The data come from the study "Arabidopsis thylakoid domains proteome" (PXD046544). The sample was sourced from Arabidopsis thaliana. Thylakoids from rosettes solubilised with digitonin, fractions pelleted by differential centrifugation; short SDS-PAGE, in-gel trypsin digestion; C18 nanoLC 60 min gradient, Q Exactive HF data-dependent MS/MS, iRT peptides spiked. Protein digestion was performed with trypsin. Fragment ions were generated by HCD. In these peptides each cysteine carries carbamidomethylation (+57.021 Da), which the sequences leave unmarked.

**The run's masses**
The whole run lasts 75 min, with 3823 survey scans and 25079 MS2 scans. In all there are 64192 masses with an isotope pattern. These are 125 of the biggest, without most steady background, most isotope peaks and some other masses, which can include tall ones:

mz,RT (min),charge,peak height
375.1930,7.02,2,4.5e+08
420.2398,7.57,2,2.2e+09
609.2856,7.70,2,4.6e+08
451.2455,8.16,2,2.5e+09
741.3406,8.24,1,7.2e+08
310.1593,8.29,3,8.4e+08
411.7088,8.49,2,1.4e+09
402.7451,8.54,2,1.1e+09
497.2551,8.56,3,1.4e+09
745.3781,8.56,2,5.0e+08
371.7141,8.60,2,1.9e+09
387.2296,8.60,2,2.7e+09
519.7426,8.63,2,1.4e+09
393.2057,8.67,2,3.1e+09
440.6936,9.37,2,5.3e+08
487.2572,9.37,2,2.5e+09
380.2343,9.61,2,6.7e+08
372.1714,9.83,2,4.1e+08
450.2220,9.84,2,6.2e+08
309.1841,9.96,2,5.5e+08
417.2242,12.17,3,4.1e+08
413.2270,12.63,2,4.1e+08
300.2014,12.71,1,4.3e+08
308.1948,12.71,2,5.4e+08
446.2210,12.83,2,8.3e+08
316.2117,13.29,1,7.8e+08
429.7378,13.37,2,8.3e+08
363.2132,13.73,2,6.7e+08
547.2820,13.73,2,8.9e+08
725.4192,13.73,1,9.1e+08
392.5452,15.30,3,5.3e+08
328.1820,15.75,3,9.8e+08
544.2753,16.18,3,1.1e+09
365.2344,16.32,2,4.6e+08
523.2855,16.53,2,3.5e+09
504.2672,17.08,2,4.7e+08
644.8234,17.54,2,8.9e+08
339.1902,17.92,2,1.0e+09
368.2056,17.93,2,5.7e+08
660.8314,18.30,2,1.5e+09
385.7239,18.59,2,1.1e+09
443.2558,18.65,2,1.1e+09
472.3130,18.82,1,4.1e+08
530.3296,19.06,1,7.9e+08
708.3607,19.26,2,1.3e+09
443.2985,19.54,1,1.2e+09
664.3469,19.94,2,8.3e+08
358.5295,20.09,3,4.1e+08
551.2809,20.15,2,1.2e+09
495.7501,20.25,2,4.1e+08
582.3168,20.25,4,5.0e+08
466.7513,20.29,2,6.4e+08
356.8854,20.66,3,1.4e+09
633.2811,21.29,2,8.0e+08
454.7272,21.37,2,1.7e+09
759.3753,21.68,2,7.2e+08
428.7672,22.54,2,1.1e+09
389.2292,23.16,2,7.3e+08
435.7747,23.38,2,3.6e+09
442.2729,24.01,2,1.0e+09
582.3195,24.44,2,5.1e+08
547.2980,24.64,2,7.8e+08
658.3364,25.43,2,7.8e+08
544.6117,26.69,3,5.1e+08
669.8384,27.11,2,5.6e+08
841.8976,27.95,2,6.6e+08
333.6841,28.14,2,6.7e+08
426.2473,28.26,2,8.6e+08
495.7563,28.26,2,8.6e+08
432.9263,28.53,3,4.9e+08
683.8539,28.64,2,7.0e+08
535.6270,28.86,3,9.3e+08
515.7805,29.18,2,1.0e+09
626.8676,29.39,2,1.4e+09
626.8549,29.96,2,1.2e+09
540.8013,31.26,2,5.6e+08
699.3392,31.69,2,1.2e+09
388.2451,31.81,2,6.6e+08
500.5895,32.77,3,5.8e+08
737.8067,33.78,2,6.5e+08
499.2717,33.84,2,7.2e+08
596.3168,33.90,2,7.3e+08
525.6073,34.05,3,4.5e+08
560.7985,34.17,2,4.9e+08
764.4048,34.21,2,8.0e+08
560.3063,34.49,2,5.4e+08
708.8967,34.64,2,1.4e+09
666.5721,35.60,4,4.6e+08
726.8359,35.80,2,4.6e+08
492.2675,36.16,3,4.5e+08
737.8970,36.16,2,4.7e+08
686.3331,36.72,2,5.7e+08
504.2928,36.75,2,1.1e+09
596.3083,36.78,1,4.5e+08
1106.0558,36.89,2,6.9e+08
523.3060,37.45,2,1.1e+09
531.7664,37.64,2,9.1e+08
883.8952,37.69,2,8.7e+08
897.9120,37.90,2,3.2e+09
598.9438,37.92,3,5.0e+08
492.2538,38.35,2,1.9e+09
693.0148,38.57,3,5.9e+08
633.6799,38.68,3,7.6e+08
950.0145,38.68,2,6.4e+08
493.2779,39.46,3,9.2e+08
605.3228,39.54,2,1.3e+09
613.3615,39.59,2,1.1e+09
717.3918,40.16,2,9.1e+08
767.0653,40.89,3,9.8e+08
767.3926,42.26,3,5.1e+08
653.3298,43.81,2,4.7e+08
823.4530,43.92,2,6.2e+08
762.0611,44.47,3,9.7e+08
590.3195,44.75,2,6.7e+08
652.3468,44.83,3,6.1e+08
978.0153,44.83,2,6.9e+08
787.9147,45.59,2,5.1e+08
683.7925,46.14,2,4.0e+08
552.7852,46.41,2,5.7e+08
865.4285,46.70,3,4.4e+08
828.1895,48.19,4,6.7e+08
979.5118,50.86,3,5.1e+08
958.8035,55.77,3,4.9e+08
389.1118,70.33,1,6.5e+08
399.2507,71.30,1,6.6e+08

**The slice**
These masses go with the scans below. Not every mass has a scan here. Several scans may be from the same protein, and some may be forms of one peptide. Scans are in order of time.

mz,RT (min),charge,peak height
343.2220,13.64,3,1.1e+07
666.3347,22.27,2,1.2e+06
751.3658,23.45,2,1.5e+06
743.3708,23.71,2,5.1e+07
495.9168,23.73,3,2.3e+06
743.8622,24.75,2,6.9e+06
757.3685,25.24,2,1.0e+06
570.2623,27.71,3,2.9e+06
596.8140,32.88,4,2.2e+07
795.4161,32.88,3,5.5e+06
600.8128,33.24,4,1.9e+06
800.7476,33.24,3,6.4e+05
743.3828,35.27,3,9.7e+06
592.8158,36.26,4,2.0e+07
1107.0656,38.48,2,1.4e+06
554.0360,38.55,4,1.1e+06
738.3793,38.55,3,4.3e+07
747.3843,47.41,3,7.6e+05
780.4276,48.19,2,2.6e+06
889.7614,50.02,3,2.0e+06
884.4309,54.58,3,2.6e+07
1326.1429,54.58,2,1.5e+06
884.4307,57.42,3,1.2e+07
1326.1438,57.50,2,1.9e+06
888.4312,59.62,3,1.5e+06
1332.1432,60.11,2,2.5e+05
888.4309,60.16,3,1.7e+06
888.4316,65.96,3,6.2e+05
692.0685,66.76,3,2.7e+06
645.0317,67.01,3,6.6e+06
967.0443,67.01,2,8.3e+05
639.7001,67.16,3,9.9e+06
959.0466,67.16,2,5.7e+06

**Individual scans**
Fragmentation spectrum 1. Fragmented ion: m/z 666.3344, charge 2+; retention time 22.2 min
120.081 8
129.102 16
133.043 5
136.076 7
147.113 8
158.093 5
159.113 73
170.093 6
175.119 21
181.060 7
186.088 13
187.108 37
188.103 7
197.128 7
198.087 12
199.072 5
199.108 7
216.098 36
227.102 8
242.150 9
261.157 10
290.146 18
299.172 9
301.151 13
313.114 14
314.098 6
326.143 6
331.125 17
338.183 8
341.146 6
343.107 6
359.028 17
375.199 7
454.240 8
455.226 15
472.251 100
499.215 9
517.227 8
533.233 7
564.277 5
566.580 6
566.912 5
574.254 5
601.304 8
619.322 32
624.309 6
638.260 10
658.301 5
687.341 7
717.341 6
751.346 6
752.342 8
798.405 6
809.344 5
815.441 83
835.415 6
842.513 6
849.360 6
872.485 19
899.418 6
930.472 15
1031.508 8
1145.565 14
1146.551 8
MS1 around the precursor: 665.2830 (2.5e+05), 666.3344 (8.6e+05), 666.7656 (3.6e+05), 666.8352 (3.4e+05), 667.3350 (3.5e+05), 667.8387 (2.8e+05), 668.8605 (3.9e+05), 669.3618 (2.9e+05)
Peak labels:
147.113,y1
261.157,y2
375.199,y3
472.251,y4
619.322,y5
815.441,y7
930.472,y8
1031.508,y9
1145.565,y10
187.108,b2
301.151,b3
517.227,b5
129.102,y1-H2O
454.240,y4-H2O
455.226,y4-NH3
564.277,y10-H2O(2+)
499.215,b5-H2O
159.113,a2
188.103,internal NT-CO
197.128,internal PV
198.087,internal NT-H2O
216.098,internal NT
313.114,internal NTD-H2O
331.125,internal NTD
120.081,F immonium
Proposed peptide: SVNTDPVFPNNK
Est. probability: 99%
Next best: -

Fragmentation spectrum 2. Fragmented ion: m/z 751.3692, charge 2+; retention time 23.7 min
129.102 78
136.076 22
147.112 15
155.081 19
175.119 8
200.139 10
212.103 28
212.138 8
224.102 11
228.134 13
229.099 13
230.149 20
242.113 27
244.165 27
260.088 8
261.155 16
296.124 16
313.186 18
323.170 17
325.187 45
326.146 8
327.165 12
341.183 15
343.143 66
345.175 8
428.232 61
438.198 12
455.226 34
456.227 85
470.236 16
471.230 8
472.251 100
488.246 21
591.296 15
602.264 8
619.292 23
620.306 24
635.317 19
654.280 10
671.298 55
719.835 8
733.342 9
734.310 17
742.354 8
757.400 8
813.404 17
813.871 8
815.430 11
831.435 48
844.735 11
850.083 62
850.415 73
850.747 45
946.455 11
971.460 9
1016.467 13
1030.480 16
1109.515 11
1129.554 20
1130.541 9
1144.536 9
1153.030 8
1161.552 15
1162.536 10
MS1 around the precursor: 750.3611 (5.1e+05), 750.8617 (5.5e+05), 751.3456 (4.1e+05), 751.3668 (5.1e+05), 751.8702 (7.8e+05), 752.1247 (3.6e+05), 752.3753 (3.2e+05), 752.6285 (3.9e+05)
Peak labels:
147.112,y1
261.155,y2
488.246,y4
635.317,y5
831.435,y7
946.455,y8
1161.552,y10
155.081,b2
242.113,b3
341.183,b4
455.226,b5
671.298,b7
129.102,y1-H2O
470.236,y4-H2O
1030.480,y9-NH3
224.102,b3-H2O
323.170,b4-H2O
438.198,b5-NH3
1109.515,b11-H2O
313.186,a4
742.354,prec-H2O(2+)
Proposed peptide: PGSVNTDPVFP[+15.9949]NNK
Est. probability: 45%
Next best: PGSVNTDP[+15.9949]VFPNNK (15%); another sequence or form (40%)
The fragments leave the site open.

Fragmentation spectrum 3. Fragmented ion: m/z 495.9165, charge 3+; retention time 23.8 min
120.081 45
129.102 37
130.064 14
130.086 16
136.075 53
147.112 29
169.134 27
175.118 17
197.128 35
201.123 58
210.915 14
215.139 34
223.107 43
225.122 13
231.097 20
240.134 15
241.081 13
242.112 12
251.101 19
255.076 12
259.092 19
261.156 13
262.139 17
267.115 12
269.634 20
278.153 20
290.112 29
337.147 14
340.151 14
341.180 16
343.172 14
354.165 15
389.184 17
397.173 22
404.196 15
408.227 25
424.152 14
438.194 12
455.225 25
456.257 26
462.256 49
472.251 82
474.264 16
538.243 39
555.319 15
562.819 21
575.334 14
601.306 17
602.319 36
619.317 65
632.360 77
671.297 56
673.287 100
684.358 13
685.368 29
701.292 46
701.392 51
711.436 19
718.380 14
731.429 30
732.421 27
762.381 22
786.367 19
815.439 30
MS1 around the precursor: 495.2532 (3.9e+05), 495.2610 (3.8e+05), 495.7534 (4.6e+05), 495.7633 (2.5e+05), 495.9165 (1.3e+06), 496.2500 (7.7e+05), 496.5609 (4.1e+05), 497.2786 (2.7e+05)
Relative to scan 1, this peptide measures about 154.07 Da heavier. Shared peaks include scan 1's y1, y2, y4, y5 and y7. Moved by the same mass: that scan's b2 to 341.180 (b4 here), b3 to 455.225 (b5 here), b5 to 671.297 (b7 here).
Peak labels:
147.112,y1
261.156,y2
472.251,y4
619.317,y5
718.380,y6
815.439,y7
408.227,y7(2+)
242.112,b3
341.180,b4
455.225,b5
671.297,b7
129.102,y1-H2O
130.086,y1-NH3
438.194,b5-NH3
120.081,F immonium
Proposed peptide: PGSVNTDPVFPNNK
Est. probability: 99%
Next best: -

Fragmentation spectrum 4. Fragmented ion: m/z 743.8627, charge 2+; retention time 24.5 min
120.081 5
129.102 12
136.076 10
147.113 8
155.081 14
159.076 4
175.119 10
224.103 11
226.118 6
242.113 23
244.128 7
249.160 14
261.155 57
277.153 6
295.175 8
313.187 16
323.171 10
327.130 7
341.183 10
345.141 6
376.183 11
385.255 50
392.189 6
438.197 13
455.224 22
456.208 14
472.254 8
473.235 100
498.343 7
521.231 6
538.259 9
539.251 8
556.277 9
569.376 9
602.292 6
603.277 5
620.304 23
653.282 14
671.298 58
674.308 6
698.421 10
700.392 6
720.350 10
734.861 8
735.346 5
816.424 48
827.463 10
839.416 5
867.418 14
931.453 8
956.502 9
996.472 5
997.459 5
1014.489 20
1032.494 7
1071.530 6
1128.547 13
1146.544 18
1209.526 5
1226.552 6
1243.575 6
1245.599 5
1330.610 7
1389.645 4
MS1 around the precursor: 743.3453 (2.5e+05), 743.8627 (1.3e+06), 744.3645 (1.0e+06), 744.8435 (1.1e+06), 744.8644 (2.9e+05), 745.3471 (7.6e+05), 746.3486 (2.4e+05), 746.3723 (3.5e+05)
Against scan 3, this peptide measures about 0.98 Da heavier. The peaks in common include that scan's b3, b4, b5, b7, y1 and y2. Shifted by that mass: scan 3's y4 to 473.235, y5 to 620.304, y7 to 816.424.
Peak labels:
147.113,y1
261.155,y2
376.183,y3
473.235,y4
620.304,y5
816.424,y7
931.453,y8
1032.494,y9
1146.544,y10
1245.599,y11
1389.645,y13
155.081,b2
242.113,b3
341.183,b4
455.224,b5
556.277,b6
671.298,b7
867.418,b9
1014.489,b10
1226.552,b12
129.102,y1-H2O
244.128,y2-NH3
456.208,y4-NH3
603.277,y5-NH3
224.103,b3-H2O
323.171,b4-H2O
438.197,b5-NH3
538.259,b6-H2O
539.251,b6-NH3
653.282,b7-H2O
996.472,b10-H2O
997.459,b10-NH3
1209.526,b12-NH3
313.187,a4
734.861,prec-H2O(2+)
735.346,prec-NH3(2+)
327.130,internal PN[+0.9840]N
120.081,F immonium
Proposed peptide: PGSVNTDPVFPN[+0.9840]NK
Est. probability: 90%
Next best: PGSVNTDPVFPNN[+0.9840]K (5%)
The fragments leave the site open.

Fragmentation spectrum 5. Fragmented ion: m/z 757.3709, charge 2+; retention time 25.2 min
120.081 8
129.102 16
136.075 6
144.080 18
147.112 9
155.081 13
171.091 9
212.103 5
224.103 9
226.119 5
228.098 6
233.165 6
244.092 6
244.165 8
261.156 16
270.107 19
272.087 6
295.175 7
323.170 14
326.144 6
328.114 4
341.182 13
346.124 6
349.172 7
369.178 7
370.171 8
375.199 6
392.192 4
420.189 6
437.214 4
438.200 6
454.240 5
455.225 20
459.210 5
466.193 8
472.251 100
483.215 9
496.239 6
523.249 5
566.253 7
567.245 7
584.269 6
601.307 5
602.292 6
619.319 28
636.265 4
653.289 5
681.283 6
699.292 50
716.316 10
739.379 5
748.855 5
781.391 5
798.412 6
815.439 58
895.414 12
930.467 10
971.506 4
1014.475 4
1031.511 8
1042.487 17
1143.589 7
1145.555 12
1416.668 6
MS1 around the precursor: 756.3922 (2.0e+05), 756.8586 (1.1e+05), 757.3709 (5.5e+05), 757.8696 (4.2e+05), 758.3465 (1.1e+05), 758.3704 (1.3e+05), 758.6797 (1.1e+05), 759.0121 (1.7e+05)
Compared with scan 3, this peptide measures about 28.00 Da heavier. Shared peaks include that scan's y1, y2, y4, y5 and y7. Shifted by that mass: that scan's b3 to 270.107, b4 to 369.178, b5 to 483.215, b7 to 699.292.
Peak labels:
147.112,y1
261.156,y2
375.199,y3
472.251,y4
619.319,y5
815.439,y7
930.467,y8
1031.511,y9
1145.555,y10
1416.668,y13
155.081,b2
270.107,b3
369.178,b4
483.215,b5
584.269,b6
699.292,b7
895.414,b9
1042.487,b10
129.102,y1-H2O
454.240,y4-H2O
455.225,y4-NH3
602.292,y5-NH3
798.412,y7-NH3
466.193,b5-NH3
566.253,b6-H2O
567.245,b6-NH3
681.283,b7-H2O
341.182,a4
748.855,prec-NH3(2+)
212.103,internal PN
326.144,internal PNN
120.081,F immonium
Proposed peptide: PGS[+27.9949]VNTDPVFPNNK
Est. probability: 85%
Next best: another sequence or form (15%)

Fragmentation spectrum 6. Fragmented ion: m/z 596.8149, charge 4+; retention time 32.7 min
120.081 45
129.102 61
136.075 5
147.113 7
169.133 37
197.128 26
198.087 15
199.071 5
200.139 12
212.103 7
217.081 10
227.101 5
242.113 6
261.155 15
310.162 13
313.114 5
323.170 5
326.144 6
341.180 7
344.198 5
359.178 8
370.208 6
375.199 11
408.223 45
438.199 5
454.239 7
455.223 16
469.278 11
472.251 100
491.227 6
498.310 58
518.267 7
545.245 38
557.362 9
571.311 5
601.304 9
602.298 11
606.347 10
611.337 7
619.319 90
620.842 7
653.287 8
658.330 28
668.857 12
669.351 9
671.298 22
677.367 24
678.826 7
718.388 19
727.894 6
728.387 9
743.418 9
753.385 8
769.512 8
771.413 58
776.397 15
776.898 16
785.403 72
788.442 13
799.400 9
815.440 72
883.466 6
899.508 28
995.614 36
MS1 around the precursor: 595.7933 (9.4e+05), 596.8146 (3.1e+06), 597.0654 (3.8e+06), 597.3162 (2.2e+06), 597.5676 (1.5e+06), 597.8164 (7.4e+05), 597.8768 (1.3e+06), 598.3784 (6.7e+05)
Against scan 3, the neutral mass is about 898.50 Da heavier. Shared peaks include scan 3's y1, y2, y4, y5, y6, y7 and y7(2+).
Peak labels:
147.113,y1
261.155,y2
375.199,y3
472.251,y4
619.319,y5
310.162,y5(2+)
718.388,y6
815.440,y7
408.223,y7(2+)
359.178,b2
545.245,b4
658.330,b5
771.413,b6
899.508,b7
677.367,b12(2+)
727.894,b13(2+)
785.403,b14(2+)
883.466,b16(2+)
129.102,y1-H2O
454.239,y4-H2O
455.223,y4-NH3
602.298,y5-NH3
611.337,b11-H2O(2+)
668.857,b12-NH3(2+)
776.397,b14-H2O(2+)
743.418,a6
169.133,internal PV-CO
197.128,internal PV
199.071,internal TD-H2O
212.103,internal PN
217.081,internal TD
242.113,internal PGS
326.144,internal PNN
341.180,internal PGSV
344.198,internal PVF
370.208,internal KPGS
120.081,F immonium
776.898,b14-H2O(2+) 13C
Proposed peptide: RW[+15.9949]ADIIKPGSVNTDPVFPNNK
Est. probability: 70%
Next best: another sequence or form (30%)

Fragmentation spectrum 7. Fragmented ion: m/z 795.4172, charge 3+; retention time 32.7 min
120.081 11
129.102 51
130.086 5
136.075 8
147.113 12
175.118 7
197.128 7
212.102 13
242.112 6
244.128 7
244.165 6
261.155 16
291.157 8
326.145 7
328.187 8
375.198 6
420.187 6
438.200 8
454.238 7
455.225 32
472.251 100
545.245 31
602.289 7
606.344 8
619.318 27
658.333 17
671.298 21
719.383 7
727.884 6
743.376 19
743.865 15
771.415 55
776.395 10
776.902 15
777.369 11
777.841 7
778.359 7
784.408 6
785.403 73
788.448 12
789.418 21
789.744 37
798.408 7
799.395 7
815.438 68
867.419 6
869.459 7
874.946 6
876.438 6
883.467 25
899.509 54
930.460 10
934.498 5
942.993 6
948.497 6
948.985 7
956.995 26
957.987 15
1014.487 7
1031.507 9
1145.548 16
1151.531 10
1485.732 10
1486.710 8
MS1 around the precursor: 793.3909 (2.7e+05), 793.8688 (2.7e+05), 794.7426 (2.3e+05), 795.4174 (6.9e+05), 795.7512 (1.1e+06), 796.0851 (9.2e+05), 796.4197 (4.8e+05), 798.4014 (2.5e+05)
Against scan 3, this peptide measures about 898.50 Da heavier. Shared peaks include scan 3's y1, y2, y4, y5 and y7.
Peak labels:
147.113,y1
261.155,y2
375.198,y3
472.251,y4
619.318,y5
815.438,y7
930.460,y8
1031.507,y9
1145.548,y10
1485.732,y14
743.376,y14(2+)
545.245,b4
658.333,b5
771.415,b6
899.509,b7
727.884,b13(2+)
785.403,b14(2+)
883.467,b16(2+)
956.995,b17(2+)
129.102,y1-H2O
130.086,y1-NH3
244.128,y2-NH3
454.238,y4-H2O
455.225,y4-NH3
602.289,y5-NH3
798.408,y7-NH3
1014.487,y9-NH3
719.383,b13-NH3(2+)
776.395,b14-H2O(2+)
874.946,b16-NH3(2+)
789.418,prec-H2O(3+)
789.744,prec-NH3(3+)
197.128,internal PV
212.102,internal PN
242.112,internal PGS
326.145,internal PNN
120.081,F immonium
776.902,b14-H2O(2+) 13C
Proposed peptide: RW[+15.9949]ADIIKPGSVNTDPVFPNNK
Est. probability: 70%
Next best: another sequence or form (30%)

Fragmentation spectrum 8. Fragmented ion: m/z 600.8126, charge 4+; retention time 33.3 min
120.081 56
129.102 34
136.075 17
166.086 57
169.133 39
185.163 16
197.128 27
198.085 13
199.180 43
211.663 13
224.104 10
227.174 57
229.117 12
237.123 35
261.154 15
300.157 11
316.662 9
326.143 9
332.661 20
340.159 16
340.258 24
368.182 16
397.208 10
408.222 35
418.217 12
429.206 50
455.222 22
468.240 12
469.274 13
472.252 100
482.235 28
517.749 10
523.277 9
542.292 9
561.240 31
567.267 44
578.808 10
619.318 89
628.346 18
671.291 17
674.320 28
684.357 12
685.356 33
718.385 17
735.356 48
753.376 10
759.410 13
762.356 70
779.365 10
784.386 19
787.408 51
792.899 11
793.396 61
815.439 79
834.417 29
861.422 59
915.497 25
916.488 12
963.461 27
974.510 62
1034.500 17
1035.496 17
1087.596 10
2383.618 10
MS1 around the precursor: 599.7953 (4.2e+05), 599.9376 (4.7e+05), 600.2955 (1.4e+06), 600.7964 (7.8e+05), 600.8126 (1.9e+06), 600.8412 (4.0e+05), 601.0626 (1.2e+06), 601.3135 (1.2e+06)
Against scan 3, the neutral mass is about 914.49 Da heavier. Recurring here: scan 3's y2, y4, y5, y6, y7 and y7(2+).
Peak labels:
261.154,y2
472.252,y4
619.318,y5
718.385,y6
815.439,y7
408.222,y7(2+)
561.240,b4
674.320,b5
787.408,b6
915.497,b7
578.808,b10(2+)
628.346,b11(2+)
685.356,b12(2+)
793.396,b14(2+)
129.102,y1-H2O
455.222,y4-NH3
784.386,b14-H2O(2+)
418.217,a3
759.410,a6
326.143,internal PNN
120.081,F immonium
Proposed peptide: RW[+31.9898]ADIIKPGSVNTDPVFPNNK
Est. probability: 85%
Next best: another sequence or form (15%)

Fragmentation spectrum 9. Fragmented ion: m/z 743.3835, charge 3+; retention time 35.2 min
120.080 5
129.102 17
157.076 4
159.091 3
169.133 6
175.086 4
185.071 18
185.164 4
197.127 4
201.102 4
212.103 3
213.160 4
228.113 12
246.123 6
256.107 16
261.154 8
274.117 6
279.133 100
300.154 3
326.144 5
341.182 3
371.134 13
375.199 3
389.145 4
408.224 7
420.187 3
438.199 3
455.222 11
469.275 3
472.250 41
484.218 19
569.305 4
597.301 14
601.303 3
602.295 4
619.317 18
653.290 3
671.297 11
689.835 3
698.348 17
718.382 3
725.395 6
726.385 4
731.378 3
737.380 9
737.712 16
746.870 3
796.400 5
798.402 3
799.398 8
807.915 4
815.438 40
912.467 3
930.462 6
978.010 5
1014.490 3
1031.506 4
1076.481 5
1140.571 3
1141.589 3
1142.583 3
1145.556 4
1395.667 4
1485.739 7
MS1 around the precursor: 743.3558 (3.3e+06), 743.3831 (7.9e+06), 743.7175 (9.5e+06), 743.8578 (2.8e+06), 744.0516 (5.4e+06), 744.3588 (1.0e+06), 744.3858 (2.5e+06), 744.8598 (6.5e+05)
Relative to scan 3, this peptide measures about 742.40 Da heavier. Shared peaks include that scan's y2, y4, y5, y6, y7 and y7(2+).
Peak labels:
261.154,y2
375.199,y3
472.250,y4
619.317,y5
718.382,y6
815.438,y7
408.224,y7(2+)
930.462,y8
1031.506,y9
1145.556,y10
1485.739,y14
978.010,y18(2+)
274.117,b2
389.145,b3
129.102,y1-H2O
455.222,y4-NH3
228.113,y4-NH3(2+)
602.295,y5-NH3
798.402,y7-NH3
912.467,y8-H2O
1014.490,y9-NH3
256.107,b2-H2O
371.134,b3-H2O
484.218,b4-H2O
597.301,b5-H2O
725.395,b6-H2O
726.385,b6-NH3
1395.667,b13-H2O
698.348,b13-H2O(2+)
746.870,b14-H2O(2+)
796.400,b15-H2O(2+)
175.086,a1
246.123,a2
737.380,prec-H2O(3+)
737.712,prec-NH3(3+)
169.133,internal PV-CO
197.127,internal PV
212.103,internal PN
300.154,internal ADI
326.144,internal PNN
341.182,internal PGSV
120.080,F immonium
159.091,W immonium
Proposed peptide: W[+15.9949]ADIIKPGSVNTDPVFPNNK
Est. probability: 75%
Next best: another sequence or form (25%)

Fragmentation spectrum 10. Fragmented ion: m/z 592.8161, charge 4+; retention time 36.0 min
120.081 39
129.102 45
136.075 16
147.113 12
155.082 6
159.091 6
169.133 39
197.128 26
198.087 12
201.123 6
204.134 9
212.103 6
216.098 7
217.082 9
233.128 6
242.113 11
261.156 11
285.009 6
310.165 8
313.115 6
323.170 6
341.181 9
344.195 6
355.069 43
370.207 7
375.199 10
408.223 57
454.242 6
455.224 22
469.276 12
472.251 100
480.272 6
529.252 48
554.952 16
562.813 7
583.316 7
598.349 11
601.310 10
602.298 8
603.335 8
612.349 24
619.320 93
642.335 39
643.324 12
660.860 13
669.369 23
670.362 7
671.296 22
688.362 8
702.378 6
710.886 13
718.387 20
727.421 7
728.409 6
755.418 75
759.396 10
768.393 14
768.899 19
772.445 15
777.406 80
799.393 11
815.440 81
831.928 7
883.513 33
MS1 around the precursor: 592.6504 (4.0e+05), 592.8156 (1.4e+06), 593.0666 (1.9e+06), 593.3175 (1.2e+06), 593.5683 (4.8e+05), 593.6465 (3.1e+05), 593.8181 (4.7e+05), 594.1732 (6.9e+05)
Relative to scan 8, the neutral mass is about 31.99 Da lighter. The peaks in common include scan 8's y2, y4, y5, y6, y7 and y7(2+). Shifted by that mass, divided by the ion's charge: scan 8's b4 to 529.252, b5 to 642.335, b6 to 755.418, b7 to 883.513, b10(2+) to 562.813.
Peak labels:
147.113,y1
261.156,y2
375.199,y3
472.251,y4
619.320,y5
310.165,y5(2+)
718.387,y6
815.440,y7
408.223,y7(2+)
529.252,b4
642.335,b5
755.418,b6
883.513,b7
562.813,b10(2+)
612.349,b11(2+)
669.369,b12(2+)
777.406,b14(2+)
129.102,y1-H2O
454.242,y4-H2O
455.224,y4-NH3
602.298,y5-NH3
660.860,b12-NH3(2+)
710.886,b13-H2O(2+)
768.899,b14-NH3(2+)
727.421,a6
155.082,internal PG
169.133,internal PV-CO
197.128,internal PV
198.087,internal NT-H2O
212.103,internal PN
216.098,internal NT
217.082,internal TD
242.113,internal PGS
341.181,internal PGSV
344.195,internal PVF
370.207,internal KPGS
120.081,F immonium
159.091,W immonium
Proposed peptide: RWADIIKPGSVNTDPVFPNNK
Est. probability: 99%
Next best: -

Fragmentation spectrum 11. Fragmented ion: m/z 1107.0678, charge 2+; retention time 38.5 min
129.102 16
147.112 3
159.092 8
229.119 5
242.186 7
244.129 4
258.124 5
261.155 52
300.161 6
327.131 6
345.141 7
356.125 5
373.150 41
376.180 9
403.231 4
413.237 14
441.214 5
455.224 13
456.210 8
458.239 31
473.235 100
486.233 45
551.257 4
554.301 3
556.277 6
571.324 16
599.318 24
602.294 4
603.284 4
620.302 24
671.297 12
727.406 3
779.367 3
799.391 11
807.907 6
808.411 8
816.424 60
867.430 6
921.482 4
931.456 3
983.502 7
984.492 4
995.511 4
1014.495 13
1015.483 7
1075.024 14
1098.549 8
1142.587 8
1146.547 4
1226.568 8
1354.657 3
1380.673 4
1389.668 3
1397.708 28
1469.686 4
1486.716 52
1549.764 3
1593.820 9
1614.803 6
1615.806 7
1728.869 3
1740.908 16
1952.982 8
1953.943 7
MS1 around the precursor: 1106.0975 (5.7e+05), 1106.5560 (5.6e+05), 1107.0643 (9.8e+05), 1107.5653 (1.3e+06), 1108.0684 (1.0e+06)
Relative to scan 4, this peptide measures about 726.41 Da heavier. The peaks in common include scan 4's y2, y3, y4, y5, y7, y8, y10 and y13. Moved by the same mass: that scan's b7 to 1397.708 (b13 here), b9 to 1593.820 (b15 here), b10 to 1740.908 (b16 here), b12 to 1952.982 (b18 here).
Peak labels:
147.112,y1
261.155,y2
376.180,y3
473.235,y4
620.302,y5
816.424,y7
931.456,y8
1146.547,y10
1389.668,y13
1486.716,y14
1614.803,y15
807.907,y15(2+)
258.124,b2
373.150,b3
486.233,b4
599.318,b5
727.406,b6
1397.708,b13
1593.820,b15
1740.908,b16
1952.982,b18
129.102,y1-H2O
244.129,y2-NH3
455.224,y4-H2O
456.210,y4-NH3
603.284,y5-NH3
799.391,y7-NH3
1014.495,y9-H2O
1015.483,y9-NH3
1469.686,y14-NH3
1380.673,b13-NH3
458.239,a4
571.324,a5
1098.549,prec-NH3(2+)
229.119,internal DI
242.186,internal IK
327.131,internal PN[+0.9840]N
413.237,internal ADII
556.277,internal PVFPN[+0.9840]
159.092,W immonium
808.411,y15(2+) 13C
1615.806,y15 13C
Proposed peptide: WADIIKPGSVNTDPVFPN[+0.9840]NK
Est. probability: 98%
Next best: -

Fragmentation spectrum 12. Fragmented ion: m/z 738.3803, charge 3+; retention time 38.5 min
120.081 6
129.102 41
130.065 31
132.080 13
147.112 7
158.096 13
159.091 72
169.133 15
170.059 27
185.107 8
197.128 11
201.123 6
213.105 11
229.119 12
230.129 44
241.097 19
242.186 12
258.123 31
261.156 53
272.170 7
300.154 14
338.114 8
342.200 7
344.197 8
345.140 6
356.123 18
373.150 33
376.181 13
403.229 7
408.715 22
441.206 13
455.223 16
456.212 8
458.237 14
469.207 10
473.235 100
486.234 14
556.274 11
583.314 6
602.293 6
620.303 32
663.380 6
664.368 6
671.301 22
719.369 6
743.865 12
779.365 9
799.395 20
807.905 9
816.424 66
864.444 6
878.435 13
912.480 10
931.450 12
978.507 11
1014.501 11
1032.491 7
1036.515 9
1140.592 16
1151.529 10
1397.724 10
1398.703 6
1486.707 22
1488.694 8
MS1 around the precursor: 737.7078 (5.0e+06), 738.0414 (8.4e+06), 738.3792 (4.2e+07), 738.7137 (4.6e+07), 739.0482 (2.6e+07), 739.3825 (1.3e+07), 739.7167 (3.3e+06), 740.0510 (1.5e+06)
Same neutral mass as scan 11, in a different charge state and at about the same time. The peaks in common include scan 11's y2, y3, y4, y5, y7, y8, y14 and y15(2+).
Peak labels:
147.112,y1
261.156,y2
376.181,y3
473.235,y4
620.303,y5
719.369,y6
816.424,y7
408.715,y7(2+)
931.450,y8
1032.491,y9
1486.707,y14
743.865,y14(2+)
807.905,y15(2+)
864.444,y16(2+)
978.507,y18(2+)
258.123,b2
373.150,b3
486.234,b4
129.102,y1-H2O
455.223,y4-H2O
456.212,y4-NH3
799.395,y7-NH3
912.480,y17-NH3(2+)
230.129,a2
458.237,a4
169.133,internal PV-CO
197.128,internal PV
201.123,internal DI-CO
229.119,internal DI
242.186,internal IK
300.154,internal ADI
342.200,internal DII
344.197,internal PVF
556.274,internal PVFPN[+0.9840]
120.081,F immonium
159.091,W immonium
Proposed peptide: WADIIKPGSVNTDPVFPN[+0.9840]NK
Est. probability: 90%
Next best: WADIIKPGSVNTDPVFPNN[+0.9840]K (5%)
The fragments leave the site open.

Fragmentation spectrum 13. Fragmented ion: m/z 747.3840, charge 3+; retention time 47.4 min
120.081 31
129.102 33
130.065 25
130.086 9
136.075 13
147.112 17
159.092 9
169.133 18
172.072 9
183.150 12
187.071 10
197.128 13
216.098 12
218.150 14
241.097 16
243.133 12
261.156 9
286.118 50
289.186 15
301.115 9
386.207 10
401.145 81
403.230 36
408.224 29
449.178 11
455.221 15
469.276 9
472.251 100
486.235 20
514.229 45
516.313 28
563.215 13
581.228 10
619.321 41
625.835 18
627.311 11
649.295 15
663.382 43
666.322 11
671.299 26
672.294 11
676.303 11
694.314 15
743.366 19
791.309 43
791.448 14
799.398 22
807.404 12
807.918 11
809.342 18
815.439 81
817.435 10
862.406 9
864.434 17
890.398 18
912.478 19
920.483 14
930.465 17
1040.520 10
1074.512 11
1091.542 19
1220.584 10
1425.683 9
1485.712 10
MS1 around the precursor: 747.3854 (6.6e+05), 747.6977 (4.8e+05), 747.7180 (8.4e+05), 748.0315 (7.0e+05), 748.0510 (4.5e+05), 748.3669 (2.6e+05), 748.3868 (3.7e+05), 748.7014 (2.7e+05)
Against scan 5, the neutral mass is about 726.40 Da heavier. Shared peaks include that scan's y1, y2, y4, y5, y7 and y8. Shifted by that mass: that scan's b7 to 1425.683 (b13 here).
Peak labels:
147.112,y1
261.156,y2
472.251,y4
619.321,y5
815.439,y7
408.224,y7(2+)
930.465,y8
666.322,y12(2+)
1485.712,y14
743.366,y14(2+)
807.404,y15(2+)
286.118,b2
401.145,b3
514.229,b4
627.311,b5
1425.683,b13
129.102,y1-H2O
130.086,y1-NH3
455.221,y4-NH3
486.235,a4
169.133,internal PV-CO
187.071,internal AD
197.128,internal PV
216.098,internal NT
120.081,F immonium
159.092,W immonium
Proposed peptide: [+27.9949]-WADIIKPGSVNTDPVFPNNK
Est. probability: 90%
Next best: -

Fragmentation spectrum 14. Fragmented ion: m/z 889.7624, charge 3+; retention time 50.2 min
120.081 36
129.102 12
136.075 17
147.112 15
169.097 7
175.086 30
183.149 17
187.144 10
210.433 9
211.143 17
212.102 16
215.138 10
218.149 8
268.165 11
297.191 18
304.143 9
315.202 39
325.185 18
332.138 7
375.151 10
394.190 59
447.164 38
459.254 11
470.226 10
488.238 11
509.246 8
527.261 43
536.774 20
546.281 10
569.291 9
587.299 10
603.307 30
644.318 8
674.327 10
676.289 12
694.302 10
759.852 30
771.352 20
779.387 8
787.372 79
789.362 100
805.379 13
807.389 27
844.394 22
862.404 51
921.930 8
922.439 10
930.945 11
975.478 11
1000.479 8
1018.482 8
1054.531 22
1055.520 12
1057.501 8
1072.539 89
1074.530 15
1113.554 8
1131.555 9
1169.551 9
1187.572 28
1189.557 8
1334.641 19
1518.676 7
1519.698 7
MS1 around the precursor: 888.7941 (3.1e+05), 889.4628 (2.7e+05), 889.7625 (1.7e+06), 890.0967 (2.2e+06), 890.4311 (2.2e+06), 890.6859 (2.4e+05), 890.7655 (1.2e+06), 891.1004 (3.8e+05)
Peak labels:
147.112,y1
218.149,y2
315.202,y3
459.254,y5
546.281,y6
603.307,y7
930.945,y18(2+)
215.138,b2
488.238,b5
587.299,b6
644.318,b7
807.389,b8
1018.482,b11
1131.555,b12
129.102,y1-H2O
297.191,y3-H2O
759.852,y14-H2O(2+)
922.439,y18-NH3(2+)
1189.557,y23-H2O(2+)
470.226,b5-H2O
569.291,b6-H2O
1000.479,b11-H2O
1113.554,b12-H2O
187.144,a2
779.387,a8
212.102,internal PGG
268.165,internal PLG
325.185,internal PGGL
375.151,internal TGTD
120.081,F immonium
136.075,Y immonium
Proposed peptide: LTGTDVGYPGGLWFDPLGW[+31.9898]GSGSPAK
Est. probability: 45%
Next best: LTGTDVGYPGGLW[+31.9898]FDPLGWGSGSPAK (40%); another sequence or form (15%)
The fragments leave the site open.

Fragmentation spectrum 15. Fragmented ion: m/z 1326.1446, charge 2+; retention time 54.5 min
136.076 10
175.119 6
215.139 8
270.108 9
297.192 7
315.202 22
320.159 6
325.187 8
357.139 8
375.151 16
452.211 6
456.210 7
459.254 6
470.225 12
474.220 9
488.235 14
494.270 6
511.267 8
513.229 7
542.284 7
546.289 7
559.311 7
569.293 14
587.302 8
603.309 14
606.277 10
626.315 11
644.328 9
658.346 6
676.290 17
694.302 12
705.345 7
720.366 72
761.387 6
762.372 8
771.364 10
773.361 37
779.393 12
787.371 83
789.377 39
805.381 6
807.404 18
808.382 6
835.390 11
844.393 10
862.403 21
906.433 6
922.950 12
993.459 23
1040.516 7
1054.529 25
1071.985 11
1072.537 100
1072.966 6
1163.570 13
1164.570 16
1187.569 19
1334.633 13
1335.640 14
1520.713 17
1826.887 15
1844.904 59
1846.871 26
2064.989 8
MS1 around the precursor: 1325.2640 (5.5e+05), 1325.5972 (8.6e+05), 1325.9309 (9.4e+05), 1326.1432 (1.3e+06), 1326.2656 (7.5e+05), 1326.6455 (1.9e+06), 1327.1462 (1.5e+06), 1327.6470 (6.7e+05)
Peak labels:
315.202,y3
459.254,y5
546.289,y6
603.309,y7
805.381,y8
862.403,y9
1072.537,y11
1187.569,y12
1334.633,y13
1520.713,y14
1844.904,y18
922.950,y18(2+)
2064.989,y20
215.139,b2
488.235,b5
587.302,b6
644.328,b7
297.192,y3-H2O
787.371,y8-H2O
844.393,y9-H2O
1054.529,y11-H2O
1826.887,y18-H2O
470.225,b5-H2O
569.293,b6-H2O
626.315,b7-H2O
789.377,b8-H2O
559.311,a6
320.159,internal VGY
325.187,internal PGGL
375.151,internal TGTD
511.267,internal PGGLW
136.076,Y immonium
1335.640,y13 13C
Proposed peptide: LTGTDVGYPGGLWFDPLGW[+15.9949]GSGSPAK
Est. probability: 90%
Next best: -

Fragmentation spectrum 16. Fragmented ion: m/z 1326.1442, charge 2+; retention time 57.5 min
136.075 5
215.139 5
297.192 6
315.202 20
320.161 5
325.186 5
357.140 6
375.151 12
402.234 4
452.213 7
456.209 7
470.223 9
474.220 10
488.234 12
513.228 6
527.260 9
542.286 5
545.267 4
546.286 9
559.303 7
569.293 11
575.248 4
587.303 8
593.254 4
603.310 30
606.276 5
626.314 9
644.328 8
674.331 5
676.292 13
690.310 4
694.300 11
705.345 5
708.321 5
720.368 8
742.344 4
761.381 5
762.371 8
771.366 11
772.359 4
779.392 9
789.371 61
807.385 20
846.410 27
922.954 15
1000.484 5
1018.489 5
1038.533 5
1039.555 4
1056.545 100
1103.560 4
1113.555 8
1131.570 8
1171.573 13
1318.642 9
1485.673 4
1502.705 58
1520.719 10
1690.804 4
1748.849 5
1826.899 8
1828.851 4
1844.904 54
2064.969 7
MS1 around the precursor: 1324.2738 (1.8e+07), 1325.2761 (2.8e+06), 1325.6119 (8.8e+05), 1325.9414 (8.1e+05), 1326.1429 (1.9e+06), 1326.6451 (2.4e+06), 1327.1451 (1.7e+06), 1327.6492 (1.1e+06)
Same precursor as scan 15, but 3 min later. A modification may sit on another residue here, which would move the fragments between the two sites. The peaks in common include scan 15's b7, y3, y6, y7, y14, y18, y18(2+) and y20.
Peak labels:
315.202,y3
402.234,y4
546.286,y6
603.310,y7
846.410,y9
1056.545,y11
1171.573,y12
1318.642,y13
1520.719,y14
1690.804,y16
1844.904,y18
922.954,y18(2+)
2064.969,y20
215.139,b2
488.234,b5
587.303,b6
644.328,b7
807.385,b8
1018.489,b11
1131.570,b12
297.192,y3-H2O
772.359,y8-NH3
1038.533,y11-H2O
1502.705,y14-H2O
1826.899,y18-H2O
470.223,b5-H2O
569.293,b6-H2O
626.314,b7-H2O
789.371,b8-H2O
1113.555,b12-H2O
779.392,a8
320.161,internal VGY
325.186,internal PGGL
375.151,internal TGTD
527.260,internal PGGLW[+15.9949]
674.331,internal PGGLW[+15.9949]F
136.075,Y immonium
Proposed peptide: LTGTDVGYPGGLW[+15.9949]FDPLGWGSGSPAK
Est. probability: 90%
Next best: -

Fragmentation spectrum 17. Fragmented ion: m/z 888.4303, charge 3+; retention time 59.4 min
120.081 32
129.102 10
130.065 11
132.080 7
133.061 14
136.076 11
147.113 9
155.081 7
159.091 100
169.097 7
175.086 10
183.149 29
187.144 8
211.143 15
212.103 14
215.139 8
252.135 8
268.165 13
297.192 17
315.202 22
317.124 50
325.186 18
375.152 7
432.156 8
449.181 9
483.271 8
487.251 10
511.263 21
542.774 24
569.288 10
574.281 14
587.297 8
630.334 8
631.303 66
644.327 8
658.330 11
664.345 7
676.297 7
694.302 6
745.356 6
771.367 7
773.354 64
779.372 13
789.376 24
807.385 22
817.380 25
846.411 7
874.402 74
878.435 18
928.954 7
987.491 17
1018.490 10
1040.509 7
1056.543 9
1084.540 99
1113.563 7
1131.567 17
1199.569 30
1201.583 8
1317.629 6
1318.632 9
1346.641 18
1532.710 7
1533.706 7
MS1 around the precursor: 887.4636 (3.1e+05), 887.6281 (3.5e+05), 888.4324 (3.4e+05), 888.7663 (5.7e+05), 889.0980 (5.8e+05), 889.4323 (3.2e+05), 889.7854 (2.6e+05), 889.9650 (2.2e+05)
Relative to scan 15, this peptide measures about 11.99 Da heavier. The peaks in common include that scan's b2, b6, b7 and y3. Moved by the same mass: that scan's y8 to 817.380, y9 to 874.402, y11 to 1084.540, y12 to 1199.569, y13 to 1346.641.
Peak labels:
147.113,y1
315.202,y3
487.251,y5
574.281,y6
631.303,y7
817.380,y8
874.402,y9
987.491,y10
1084.540,y11
542.774,y11(2+)
1199.569,y12
1346.641,y13
1532.710,y14
928.954,y18(2+)
215.139,b2
587.297,b6
644.327,b7
807.385,b8
1018.490,b11
1131.567,b12
1317.629,b13
129.102,y1-H2O
297.192,y3-H2O
569.288,b6-H2O
789.376,b8-H2O
1113.563,b12-H2O
187.144,a2
155.081,internal PG
169.097,internal PA
183.149,internal PL-CO
211.143,internal PL
212.103,internal PGG
268.165,internal PLG
325.186,internal PGGL
375.152,internal TGTD
449.181,internal WFD
511.263,internal PGGLW
658.330,internal PGGLWF
120.081,F immonium
136.076,Y immonium
159.091,W immonium
1318.632,b13 13C
1533.706,y14 13C
Proposed peptide: LTGTDVGYPGGLWFDPLGWGSGS[+27.9949]PAK
Est. probability: 85%
Next best: another sequence or form (15%)

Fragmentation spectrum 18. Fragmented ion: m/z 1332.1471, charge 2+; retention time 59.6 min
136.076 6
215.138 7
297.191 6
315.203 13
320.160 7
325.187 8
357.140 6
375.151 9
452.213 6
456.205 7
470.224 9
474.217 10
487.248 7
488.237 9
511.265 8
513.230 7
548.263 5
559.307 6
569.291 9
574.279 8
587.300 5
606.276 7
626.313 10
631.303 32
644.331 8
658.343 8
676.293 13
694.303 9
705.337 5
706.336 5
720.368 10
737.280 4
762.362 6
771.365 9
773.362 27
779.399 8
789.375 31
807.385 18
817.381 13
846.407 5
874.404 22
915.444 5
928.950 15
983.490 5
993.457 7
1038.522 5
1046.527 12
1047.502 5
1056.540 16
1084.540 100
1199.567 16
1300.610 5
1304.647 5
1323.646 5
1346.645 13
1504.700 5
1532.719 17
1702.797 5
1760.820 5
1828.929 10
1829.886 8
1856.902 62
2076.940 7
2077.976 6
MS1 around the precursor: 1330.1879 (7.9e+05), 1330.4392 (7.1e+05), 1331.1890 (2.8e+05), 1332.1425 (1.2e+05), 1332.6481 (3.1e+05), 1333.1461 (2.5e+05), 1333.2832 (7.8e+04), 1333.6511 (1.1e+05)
Same neutral mass as scan 17, at another charge and at about the same time. Shared peaks include that scan's y7, y8, y9, y11, y12, y13, y14 and y18(2+).
Peak labels:
315.203,y3
487.248,y5
574.279,y6
631.303,y7
817.381,y8
874.404,y9
1084.540,y11
1199.567,y12
1346.645,y13
1532.719,y14
1702.797,y16
1856.902,y18
928.950,y18(2+)
2076.940,y20
215.138,b2
488.237,b5
587.300,b6
644.331,b7
807.385,b8
297.191,y3-H2O
470.224,b5-H2O
569.291,b6-H2O
626.313,b7-H2O
789.375,b8-H2O
559.307,a6
1323.646,prec-NH3(2+)
320.160,internal VGY
325.187,internal PGGL
357.140,internal SGS[+27.9949]P
375.151,internal TGTD
511.265,internal PGGLW
136.076,Y immonium
Proposed peptide: LTGTDVGYPGGLWFDPLGWGSGS[+27.9949]PAK
Est. probability: 85%
Next best: another sequence or form (15%)

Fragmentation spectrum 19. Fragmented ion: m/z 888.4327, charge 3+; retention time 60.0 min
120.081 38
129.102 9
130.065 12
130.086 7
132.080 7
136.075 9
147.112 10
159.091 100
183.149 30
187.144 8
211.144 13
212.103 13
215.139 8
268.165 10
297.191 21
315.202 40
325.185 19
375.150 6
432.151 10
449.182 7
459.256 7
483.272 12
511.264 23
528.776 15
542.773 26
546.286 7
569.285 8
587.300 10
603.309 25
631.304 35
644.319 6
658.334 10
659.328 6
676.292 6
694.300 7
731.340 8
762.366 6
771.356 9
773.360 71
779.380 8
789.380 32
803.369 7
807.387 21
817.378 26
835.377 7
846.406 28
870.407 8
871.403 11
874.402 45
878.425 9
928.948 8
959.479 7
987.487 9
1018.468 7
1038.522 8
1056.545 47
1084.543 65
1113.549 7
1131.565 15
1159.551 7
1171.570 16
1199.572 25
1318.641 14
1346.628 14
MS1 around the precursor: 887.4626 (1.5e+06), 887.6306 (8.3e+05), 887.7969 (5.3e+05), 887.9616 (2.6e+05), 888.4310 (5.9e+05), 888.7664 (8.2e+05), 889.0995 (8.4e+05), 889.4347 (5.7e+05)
Same neutral mass as scan 18, at another charge and at about the same time. A modification may sit on another residue here, which would move the fragments between the two sites. Recurring here: that scan's y3, y7, y8, y9, y11, y12, y13 and y18(2+).
Peak labels:
147.112,y1
315.202,y3
459.256,y5
631.304,y7
817.378,y8
874.402,y9
987.487,y10
1084.543,y11
542.773,y11(2+)
1199.572,y12
1346.628,y13
928.948,y18(2+)
215.139,b2
587.300,b6
644.319,b7
807.387,b8
1018.468,b11
1131.565,b12
129.102,y1-H2O
130.086,y1-NH3
297.191,y3-H2O
569.285,b6-H2O
789.380,b8-H2O
1113.549,b12-H2O
187.144,a2
183.149,internal PL-CO
211.144,internal PL
212.103,internal PGG
268.165,internal PLG
325.185,internal PGGL
375.150,internal TGTD
449.182,internal WFD
511.264,internal PGGLW
658.334,internal PGGLWF
120.081,F immonium
136.075,Y immonium
159.091,W immonium
Proposed peptide: LTGTDVGYPGGLWFDPLGWGS[+27.9949]GSPAK
Est. probability: 60%
Next best: another sequence or form (40%)

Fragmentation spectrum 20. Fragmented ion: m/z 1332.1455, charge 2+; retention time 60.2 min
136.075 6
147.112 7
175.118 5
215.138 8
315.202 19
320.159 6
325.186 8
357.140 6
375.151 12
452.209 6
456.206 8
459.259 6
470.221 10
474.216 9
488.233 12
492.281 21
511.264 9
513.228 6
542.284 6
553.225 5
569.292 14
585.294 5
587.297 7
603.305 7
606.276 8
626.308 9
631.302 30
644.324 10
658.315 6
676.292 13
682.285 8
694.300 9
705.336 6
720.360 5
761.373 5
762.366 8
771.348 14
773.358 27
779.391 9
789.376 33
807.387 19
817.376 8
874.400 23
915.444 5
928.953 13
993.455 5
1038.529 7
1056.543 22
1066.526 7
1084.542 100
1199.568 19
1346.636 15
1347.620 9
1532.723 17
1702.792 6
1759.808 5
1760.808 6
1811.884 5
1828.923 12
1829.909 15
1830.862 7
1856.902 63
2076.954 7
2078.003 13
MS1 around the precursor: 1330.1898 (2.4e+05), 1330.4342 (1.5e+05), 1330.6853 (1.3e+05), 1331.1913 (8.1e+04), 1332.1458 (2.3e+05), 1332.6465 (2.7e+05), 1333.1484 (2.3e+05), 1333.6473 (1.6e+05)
The same precursor as scan 18. A modification may sit on another residue here, which would move the fragments between the two sites. Shared peaks include scan 18's y8, y9, y11, y12, y13, y14, y18 and y18(2+).
Peak labels:
147.112,y1
315.202,y3
459.259,y5
631.302,y7
817.376,y8
874.400,y9
1084.542,y11
1199.568,y12
1346.636,y13
1532.723,y14
1856.902,y18
928.953,y18(2+)
215.138,b2
488.233,b5
587.297,b6
644.324,b7
807.387,b8
1066.526,y11-H2O
470.221,b5-H2O
569.292,b6-H2O
626.308,b7-H2O
789.376,b8-H2O
779.391,a8
320.159,internal VGY
325.186,internal PGGL
357.140,internal S[+27.9949]GSP
375.151,internal TGTD
511.264,internal PGGLW
136.075,Y immonium
Proposed peptide: LTGTDVGYPGGLWFDPLGWGS[+27.9949]GSPAK
Est. probability: 80%
Next best: LTGTDVGYPGGLWFDPLGWGSGS[+27.9949]PAK (5%); another sequence or form (15%)
The fragments leave the site open.

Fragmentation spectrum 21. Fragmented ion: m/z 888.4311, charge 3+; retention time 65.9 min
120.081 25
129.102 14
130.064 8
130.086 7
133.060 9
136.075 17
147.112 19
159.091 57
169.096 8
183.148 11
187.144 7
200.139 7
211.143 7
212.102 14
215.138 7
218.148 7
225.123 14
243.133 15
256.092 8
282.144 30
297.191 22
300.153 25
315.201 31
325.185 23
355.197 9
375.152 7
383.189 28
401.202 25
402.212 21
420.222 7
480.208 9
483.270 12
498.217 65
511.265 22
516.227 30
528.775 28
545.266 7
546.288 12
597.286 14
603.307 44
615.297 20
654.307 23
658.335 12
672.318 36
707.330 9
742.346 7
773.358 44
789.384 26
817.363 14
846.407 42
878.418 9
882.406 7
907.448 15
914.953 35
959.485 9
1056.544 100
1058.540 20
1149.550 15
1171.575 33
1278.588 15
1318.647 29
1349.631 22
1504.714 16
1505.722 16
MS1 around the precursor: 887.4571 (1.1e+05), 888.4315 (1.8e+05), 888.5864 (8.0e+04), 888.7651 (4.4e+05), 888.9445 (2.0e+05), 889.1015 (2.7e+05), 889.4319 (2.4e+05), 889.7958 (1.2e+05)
Compared with scan 15, the neutral mass is about 12.00 Da heavier. Recurring here: scan 15's y3, y6 and y7.
Peak labels:
147.112,y1
218.148,y2
315.201,y3
546.288,y6
603.307,y7
789.384,y8
846.407,y9
959.485,y10
1056.544,y11
528.775,y11(2+)
1171.575,y12
1318.647,y13
1504.714,y14
914.953,y18(2+)
243.133,b2
300.153,b3
401.202,b4
516.227,b5
615.297,b6
672.318,b7
129.102,y1-H2O
130.086,y1-NH3
200.139,y2-H2O
297.191,y3-H2O
225.123,b2-H2O
282.144,b3-H2O
383.189,b4-H2O
498.217,b5-H2O
597.286,b6-H2O
654.307,b7-H2O
817.363,b8-H2O
215.138,a2
169.096,internal PA
183.148,internal PL-CO
211.143,internal PL
212.102,internal PGG
325.185,internal PGGL
375.152,internal TGTD
511.265,internal PGGLW
658.335,internal PGGLWF
120.081,F immonium
136.075,Y immonium
159.091,W immonium
1505.722,y14 13C
Proposed peptide: [+27.9949]-LTGTDVGYPGGLWFDPLGWGSGSPAK
Est. probability: 90%
Next best: -

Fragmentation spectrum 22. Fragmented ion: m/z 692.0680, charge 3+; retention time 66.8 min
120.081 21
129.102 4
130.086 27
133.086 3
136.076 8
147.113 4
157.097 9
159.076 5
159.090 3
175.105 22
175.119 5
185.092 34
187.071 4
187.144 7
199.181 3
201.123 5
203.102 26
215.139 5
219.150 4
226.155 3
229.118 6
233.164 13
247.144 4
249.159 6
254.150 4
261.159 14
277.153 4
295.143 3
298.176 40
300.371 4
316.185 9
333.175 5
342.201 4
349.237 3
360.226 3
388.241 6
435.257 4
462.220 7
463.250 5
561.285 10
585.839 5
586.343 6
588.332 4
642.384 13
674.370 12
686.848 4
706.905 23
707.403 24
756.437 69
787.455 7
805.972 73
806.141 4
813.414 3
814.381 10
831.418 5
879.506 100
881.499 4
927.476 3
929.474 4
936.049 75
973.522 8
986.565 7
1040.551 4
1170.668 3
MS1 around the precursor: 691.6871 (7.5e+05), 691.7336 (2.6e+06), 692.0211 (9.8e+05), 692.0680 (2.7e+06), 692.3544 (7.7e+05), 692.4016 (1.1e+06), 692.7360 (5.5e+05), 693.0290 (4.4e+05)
Peak labels:
175.119,y1
388.241,y3
831.418,y7
1170.668,y10
585.839,y10(2+)
642.384,y11(2+)
706.905,y12(2+)
756.437,y13(2+)
805.972,y14(2+)
879.506,y15(2+)
936.049,y16(2+)
986.565,y17(2+)
203.102,b2
316.185,b3
463.250,b4
813.414,y7-H2O
927.476,y8-NH3
1040.551,y9-NH3
185.092,b2-H2O
298.176,b3-H2O
175.105,a2
435.257,a4
159.076,internal EG-CO
187.071,internal EG
187.144,internal TL-CO
201.123,internal VE-CO
215.139,internal TL
219.150,internal FV-CO
229.118,internal VE
233.164,internal LF-CO
247.144,internal FV
261.159,internal LF
342.201,internal VEL
360.226,internal LFV
120.081,F immonium
159.090,W immonium
586.343,y10(2+) 13C
707.403,y12(2+) 13C
Proposed peptide: TTLFVVELILIGWAEGRR selected as M+1
Est. probability: 99%
Next best: -

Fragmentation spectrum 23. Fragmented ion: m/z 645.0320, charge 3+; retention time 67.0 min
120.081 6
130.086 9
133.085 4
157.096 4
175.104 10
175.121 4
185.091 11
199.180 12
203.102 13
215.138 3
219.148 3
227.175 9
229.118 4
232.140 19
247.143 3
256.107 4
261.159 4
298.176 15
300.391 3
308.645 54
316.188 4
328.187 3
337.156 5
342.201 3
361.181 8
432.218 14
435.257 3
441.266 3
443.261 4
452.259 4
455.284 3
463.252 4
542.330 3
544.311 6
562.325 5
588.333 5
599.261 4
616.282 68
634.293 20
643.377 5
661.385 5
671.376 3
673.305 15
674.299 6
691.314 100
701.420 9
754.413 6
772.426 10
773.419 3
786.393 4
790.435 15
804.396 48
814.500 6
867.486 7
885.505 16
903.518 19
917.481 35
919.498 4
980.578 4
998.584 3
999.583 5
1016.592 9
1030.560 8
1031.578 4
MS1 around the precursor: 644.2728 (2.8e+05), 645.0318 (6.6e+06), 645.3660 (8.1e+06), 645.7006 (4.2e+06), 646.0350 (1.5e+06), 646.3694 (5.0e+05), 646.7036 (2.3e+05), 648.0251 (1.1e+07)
Peak labels:
175.121,y1
232.140,y2
361.181,y3
432.218,y4
634.293,y5
691.314,y6
804.396,y7
917.481,y8
1030.560,y9
203.102,b2
316.188,b3
463.252,b4
562.325,b5
661.385,b6
790.435,b7
903.518,b8
1016.592,b9
616.282,y5-H2O
308.645,y5-H2O(2+)
673.305,y6-H2O
674.299,y6-NH3
337.156,y6-H2O(2+)
786.393,y7-H2O
185.091,b2-H2O
298.176,b3-H2O
544.311,b5-H2O
643.377,b6-H2O
772.426,b7-H2O
885.505,b8-H2O
998.584,b9-H2O
175.104,a2
435.257,a4
199.180,internal LI-CO
215.138,internal TL
219.148,internal FV-CO
227.175,internal LI
229.118,internal VE
247.143,internal FV
261.159,internal LF
328.187,internal VVE
342.201,internal VEL
455.284,internal VELI
120.081,F immonium
Proposed peptide: TTLFVVELILIGW[+15.9949]AEGR
Est. probability: 90%
Next best: -

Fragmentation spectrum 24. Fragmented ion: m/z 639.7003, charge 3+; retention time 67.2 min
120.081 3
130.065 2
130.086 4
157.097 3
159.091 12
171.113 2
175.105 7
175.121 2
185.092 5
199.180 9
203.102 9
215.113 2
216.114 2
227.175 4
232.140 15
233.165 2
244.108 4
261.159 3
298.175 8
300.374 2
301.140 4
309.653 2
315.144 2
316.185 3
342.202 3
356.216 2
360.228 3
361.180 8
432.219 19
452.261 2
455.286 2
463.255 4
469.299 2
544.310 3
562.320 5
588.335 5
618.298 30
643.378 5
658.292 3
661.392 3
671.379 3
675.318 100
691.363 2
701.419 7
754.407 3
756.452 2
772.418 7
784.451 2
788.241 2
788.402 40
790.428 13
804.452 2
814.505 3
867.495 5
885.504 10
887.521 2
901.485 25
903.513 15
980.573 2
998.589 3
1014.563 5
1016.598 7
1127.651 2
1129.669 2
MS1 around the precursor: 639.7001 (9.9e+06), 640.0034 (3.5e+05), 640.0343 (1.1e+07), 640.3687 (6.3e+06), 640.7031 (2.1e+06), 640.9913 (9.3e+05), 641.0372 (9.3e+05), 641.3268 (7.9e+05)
Compared with scan 23, the neutral mass is about 16.00 Da lighter. Shared peaks include scan 23's b6, b7, b8, b9, y1, y2, y3 and y4. Shifted by that mass: that scan's y5 to 618.298, y6 to 675.318, y7 to 788.402, y8 to 901.485, y9 to 1014.563.
Peak labels:
175.121,y1
232.140,y2
361.180,y3
432.219,y4
618.298,y5
309.653,y5(2+)
675.318,y6
788.402,y7
901.485,y8
1014.563,y9
1127.651,y10
203.102,b2
316.185,b3
463.255,b4
562.320,b5
661.392,b6
790.428,b7
903.513,b8
1016.598,b9
215.113,y2-NH3
301.140,y5-NH3(2+)
658.292,y6-NH3
185.092,b2-H2O
298.175,b3-H2O
544.310,b5-H2O
643.378,b6-H2O
772.418,b7-H2O
885.504,b8-H2O
998.589,b9-H2O
175.105,a2
171.113,internal IG
199.180,internal LI-CO
216.114,internal GW-CO
227.175,internal LI
233.165,internal LF-CO
244.108,internal GW
261.159,internal LF
315.144,internal GWA
342.202,internal VEL
356.216,internal ELI
360.228,internal LFV
455.286,internal VELI
469.299,internal ELIL
120.081,F immonium
159.091,W immonium
Proposed peptide: TTLFVVELILIGWAEGR
Est. probability: 99%
Next best: -

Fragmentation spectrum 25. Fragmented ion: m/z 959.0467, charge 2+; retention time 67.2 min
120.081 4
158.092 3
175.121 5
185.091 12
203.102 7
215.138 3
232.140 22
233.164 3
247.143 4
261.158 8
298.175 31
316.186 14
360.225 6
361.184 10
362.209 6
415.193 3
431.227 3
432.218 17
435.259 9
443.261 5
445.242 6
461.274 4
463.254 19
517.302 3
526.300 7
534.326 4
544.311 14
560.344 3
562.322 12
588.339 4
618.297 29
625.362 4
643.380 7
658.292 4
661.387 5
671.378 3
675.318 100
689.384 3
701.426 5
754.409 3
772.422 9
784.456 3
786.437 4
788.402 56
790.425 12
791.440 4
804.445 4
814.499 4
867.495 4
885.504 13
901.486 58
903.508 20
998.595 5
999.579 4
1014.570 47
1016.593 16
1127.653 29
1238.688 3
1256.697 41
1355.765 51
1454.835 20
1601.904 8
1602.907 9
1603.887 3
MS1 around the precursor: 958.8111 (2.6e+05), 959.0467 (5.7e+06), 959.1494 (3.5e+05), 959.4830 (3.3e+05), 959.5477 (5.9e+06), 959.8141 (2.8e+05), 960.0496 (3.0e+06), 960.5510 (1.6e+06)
Same neutral mass as scan 24, in a different charge state and at about the same time. Shared peaks include that scan's y3, y4, y5, y6, y7, y8, y9 and y10.
Peak labels:
175.121,y1
232.140,y2
361.184,y3
432.218,y4
618.297,y5
675.318,y6
788.402,y7
901.486,y8
1014.570,y9
1127.653,y10
1256.697,y11
1355.765,y12
1454.835,y13
1601.904,y14
203.102,b2
316.186,b3
463.254,b4
562.322,b5
661.387,b6
790.425,b7
903.508,b8
1016.593,b9
158.092,y1-NH3
415.193,y4-NH3
658.292,y6-NH3
1238.688,y11-H2O
185.091,b2-H2O
298.175,b3-H2O
445.242,b4-H2O
544.311,b5-H2O
643.380,b6-H2O
772.422,b7-H2O
885.504,b8-H2O
998.595,b9-H2O
435.259,a4
534.326,a5
215.138,internal TL
233.164,internal LF-CO
247.143,internal FV
261.158,internal LF
360.225,internal LFV
362.209,internal TLF
461.274,internal TLFV
120.081,F immonium
1602.907,y14 13C
Proposed peptide: TTLFVVELILIGWAEGR
Est. probability: 99%
Next best: -

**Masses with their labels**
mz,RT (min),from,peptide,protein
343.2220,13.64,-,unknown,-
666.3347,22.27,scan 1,SVNTDPVFPNNK,LHCA2
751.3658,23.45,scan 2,PGSVNTDPVFP[+15.9949]NNK (only a guess),"LHCA2, if the peptide is right"
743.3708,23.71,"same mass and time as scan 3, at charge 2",PGSVNTDPVFPNNK,LHCA2
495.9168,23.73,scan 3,PGSVNTDPVFPNNK,LHCA2
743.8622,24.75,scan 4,PGSVNTDPVFPN[+0.9840]NK (site uncertain),LHCA2
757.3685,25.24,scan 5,PGS[+27.9949]VNTDPVFPNNK,LHCA2
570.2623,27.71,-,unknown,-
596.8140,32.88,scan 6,RW[+15.9949]ADIIKPGSVNTDPVFPNNK (uncertain),"LHCA2, if the peptide is right"
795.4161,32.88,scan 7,RW[+15.9949]ADIIKPGSVNTDPVFPNNK (uncertain),"LHCA2, if the peptide is right"
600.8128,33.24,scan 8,RW[+31.9898]ADIIKPGSVNTDPVFPNNK,LHCA2
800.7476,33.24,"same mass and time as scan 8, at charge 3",RW[+31.9898]ADIIKPGSVNTDPVFPNNK,LHCA2
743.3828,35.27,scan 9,W[+15.9949]ADIIKPGSVNTDPVFPNNK (uncertain),"LHCA2, if the peptide is right"
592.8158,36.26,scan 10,RWADIIKPGSVNTDPVFPNNK,LHCA2
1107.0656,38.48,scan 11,WADIIKPGSVNTDPVFPN[+0.9840]NK,LHCA2
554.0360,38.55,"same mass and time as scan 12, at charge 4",WADIIKPGSVNTDPVFPN[+0.9840]NK (site uncertain),LHCA2
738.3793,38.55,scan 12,WADIIKPGSVNTDPVFPN[+0.9840]NK (site uncertain),LHCA2
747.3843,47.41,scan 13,[+27.9949]-WADIIKPGSVNTDPVFPNNK,LHCA2
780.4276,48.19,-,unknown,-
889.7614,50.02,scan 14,LTGTDVGYPGGLWFDPLGW[+31.9898]GSGSPAK (site uncertain),LHCA2
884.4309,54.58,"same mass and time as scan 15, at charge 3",LTGTDVGYPGGLWFDPLGW[+15.9949]GSGSPAK,LHCA2
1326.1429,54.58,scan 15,LTGTDVGYPGGLWFDPLGW[+15.9949]GSGSPAK,LHCA2
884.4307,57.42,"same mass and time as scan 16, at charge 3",LTGTDVGYPGGLW[+15.9949]FDPLGWGSGSPAK,LHCA2
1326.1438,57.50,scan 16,LTGTDVGYPGGLW[+15.9949]FDPLGWGSGSPAK,LHCA2
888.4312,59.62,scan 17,LTGTDVGYPGGLWFDPLGWGSGS[+27.9949]PAK,LHCA2
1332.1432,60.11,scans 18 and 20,LTGTDVGYPGGLWFDPLGWGSGS[+27.9949]PAK,LHCA2
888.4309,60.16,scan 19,LTGTDVGYPGGLWFDPLGWGS[+27.9949]GSPAK (uncertain),"LHCA2, if the peptide is right"
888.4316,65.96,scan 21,[+27.9949]-LTGTDVGYPGGLWFDPLGWGSGSPAK,LHCA2
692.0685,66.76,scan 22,TTLFVVELILIGWAEGRR selected as M+1,LHCA2
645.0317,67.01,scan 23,TTLFVVELILIGW[+15.9949]AEGR,LHCA2
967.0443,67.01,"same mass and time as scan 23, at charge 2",TTLFVVELILIGW[+15.9949]AEGR,LHCA2
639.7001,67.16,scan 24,TTLFVVELILIGWAEGR,LHCA2
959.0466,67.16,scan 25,TTLFVVELILIGWAEGR,LHCA2

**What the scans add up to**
- Scans 1, 3, 4, 5, 8, 10, 11, 12, 13, 14, 15, 16, 17, 18, 20, 21, 22, 23, 24 and 25: 7 peptides of Photosystem I chlorophyll a/b-binding protein 2, chloroplastic (LHCA2, Q9SYW8). These scans cover residues 138-201 of its 257 residues. Scans 2, 6, 7, 9 and 19 may belong here too.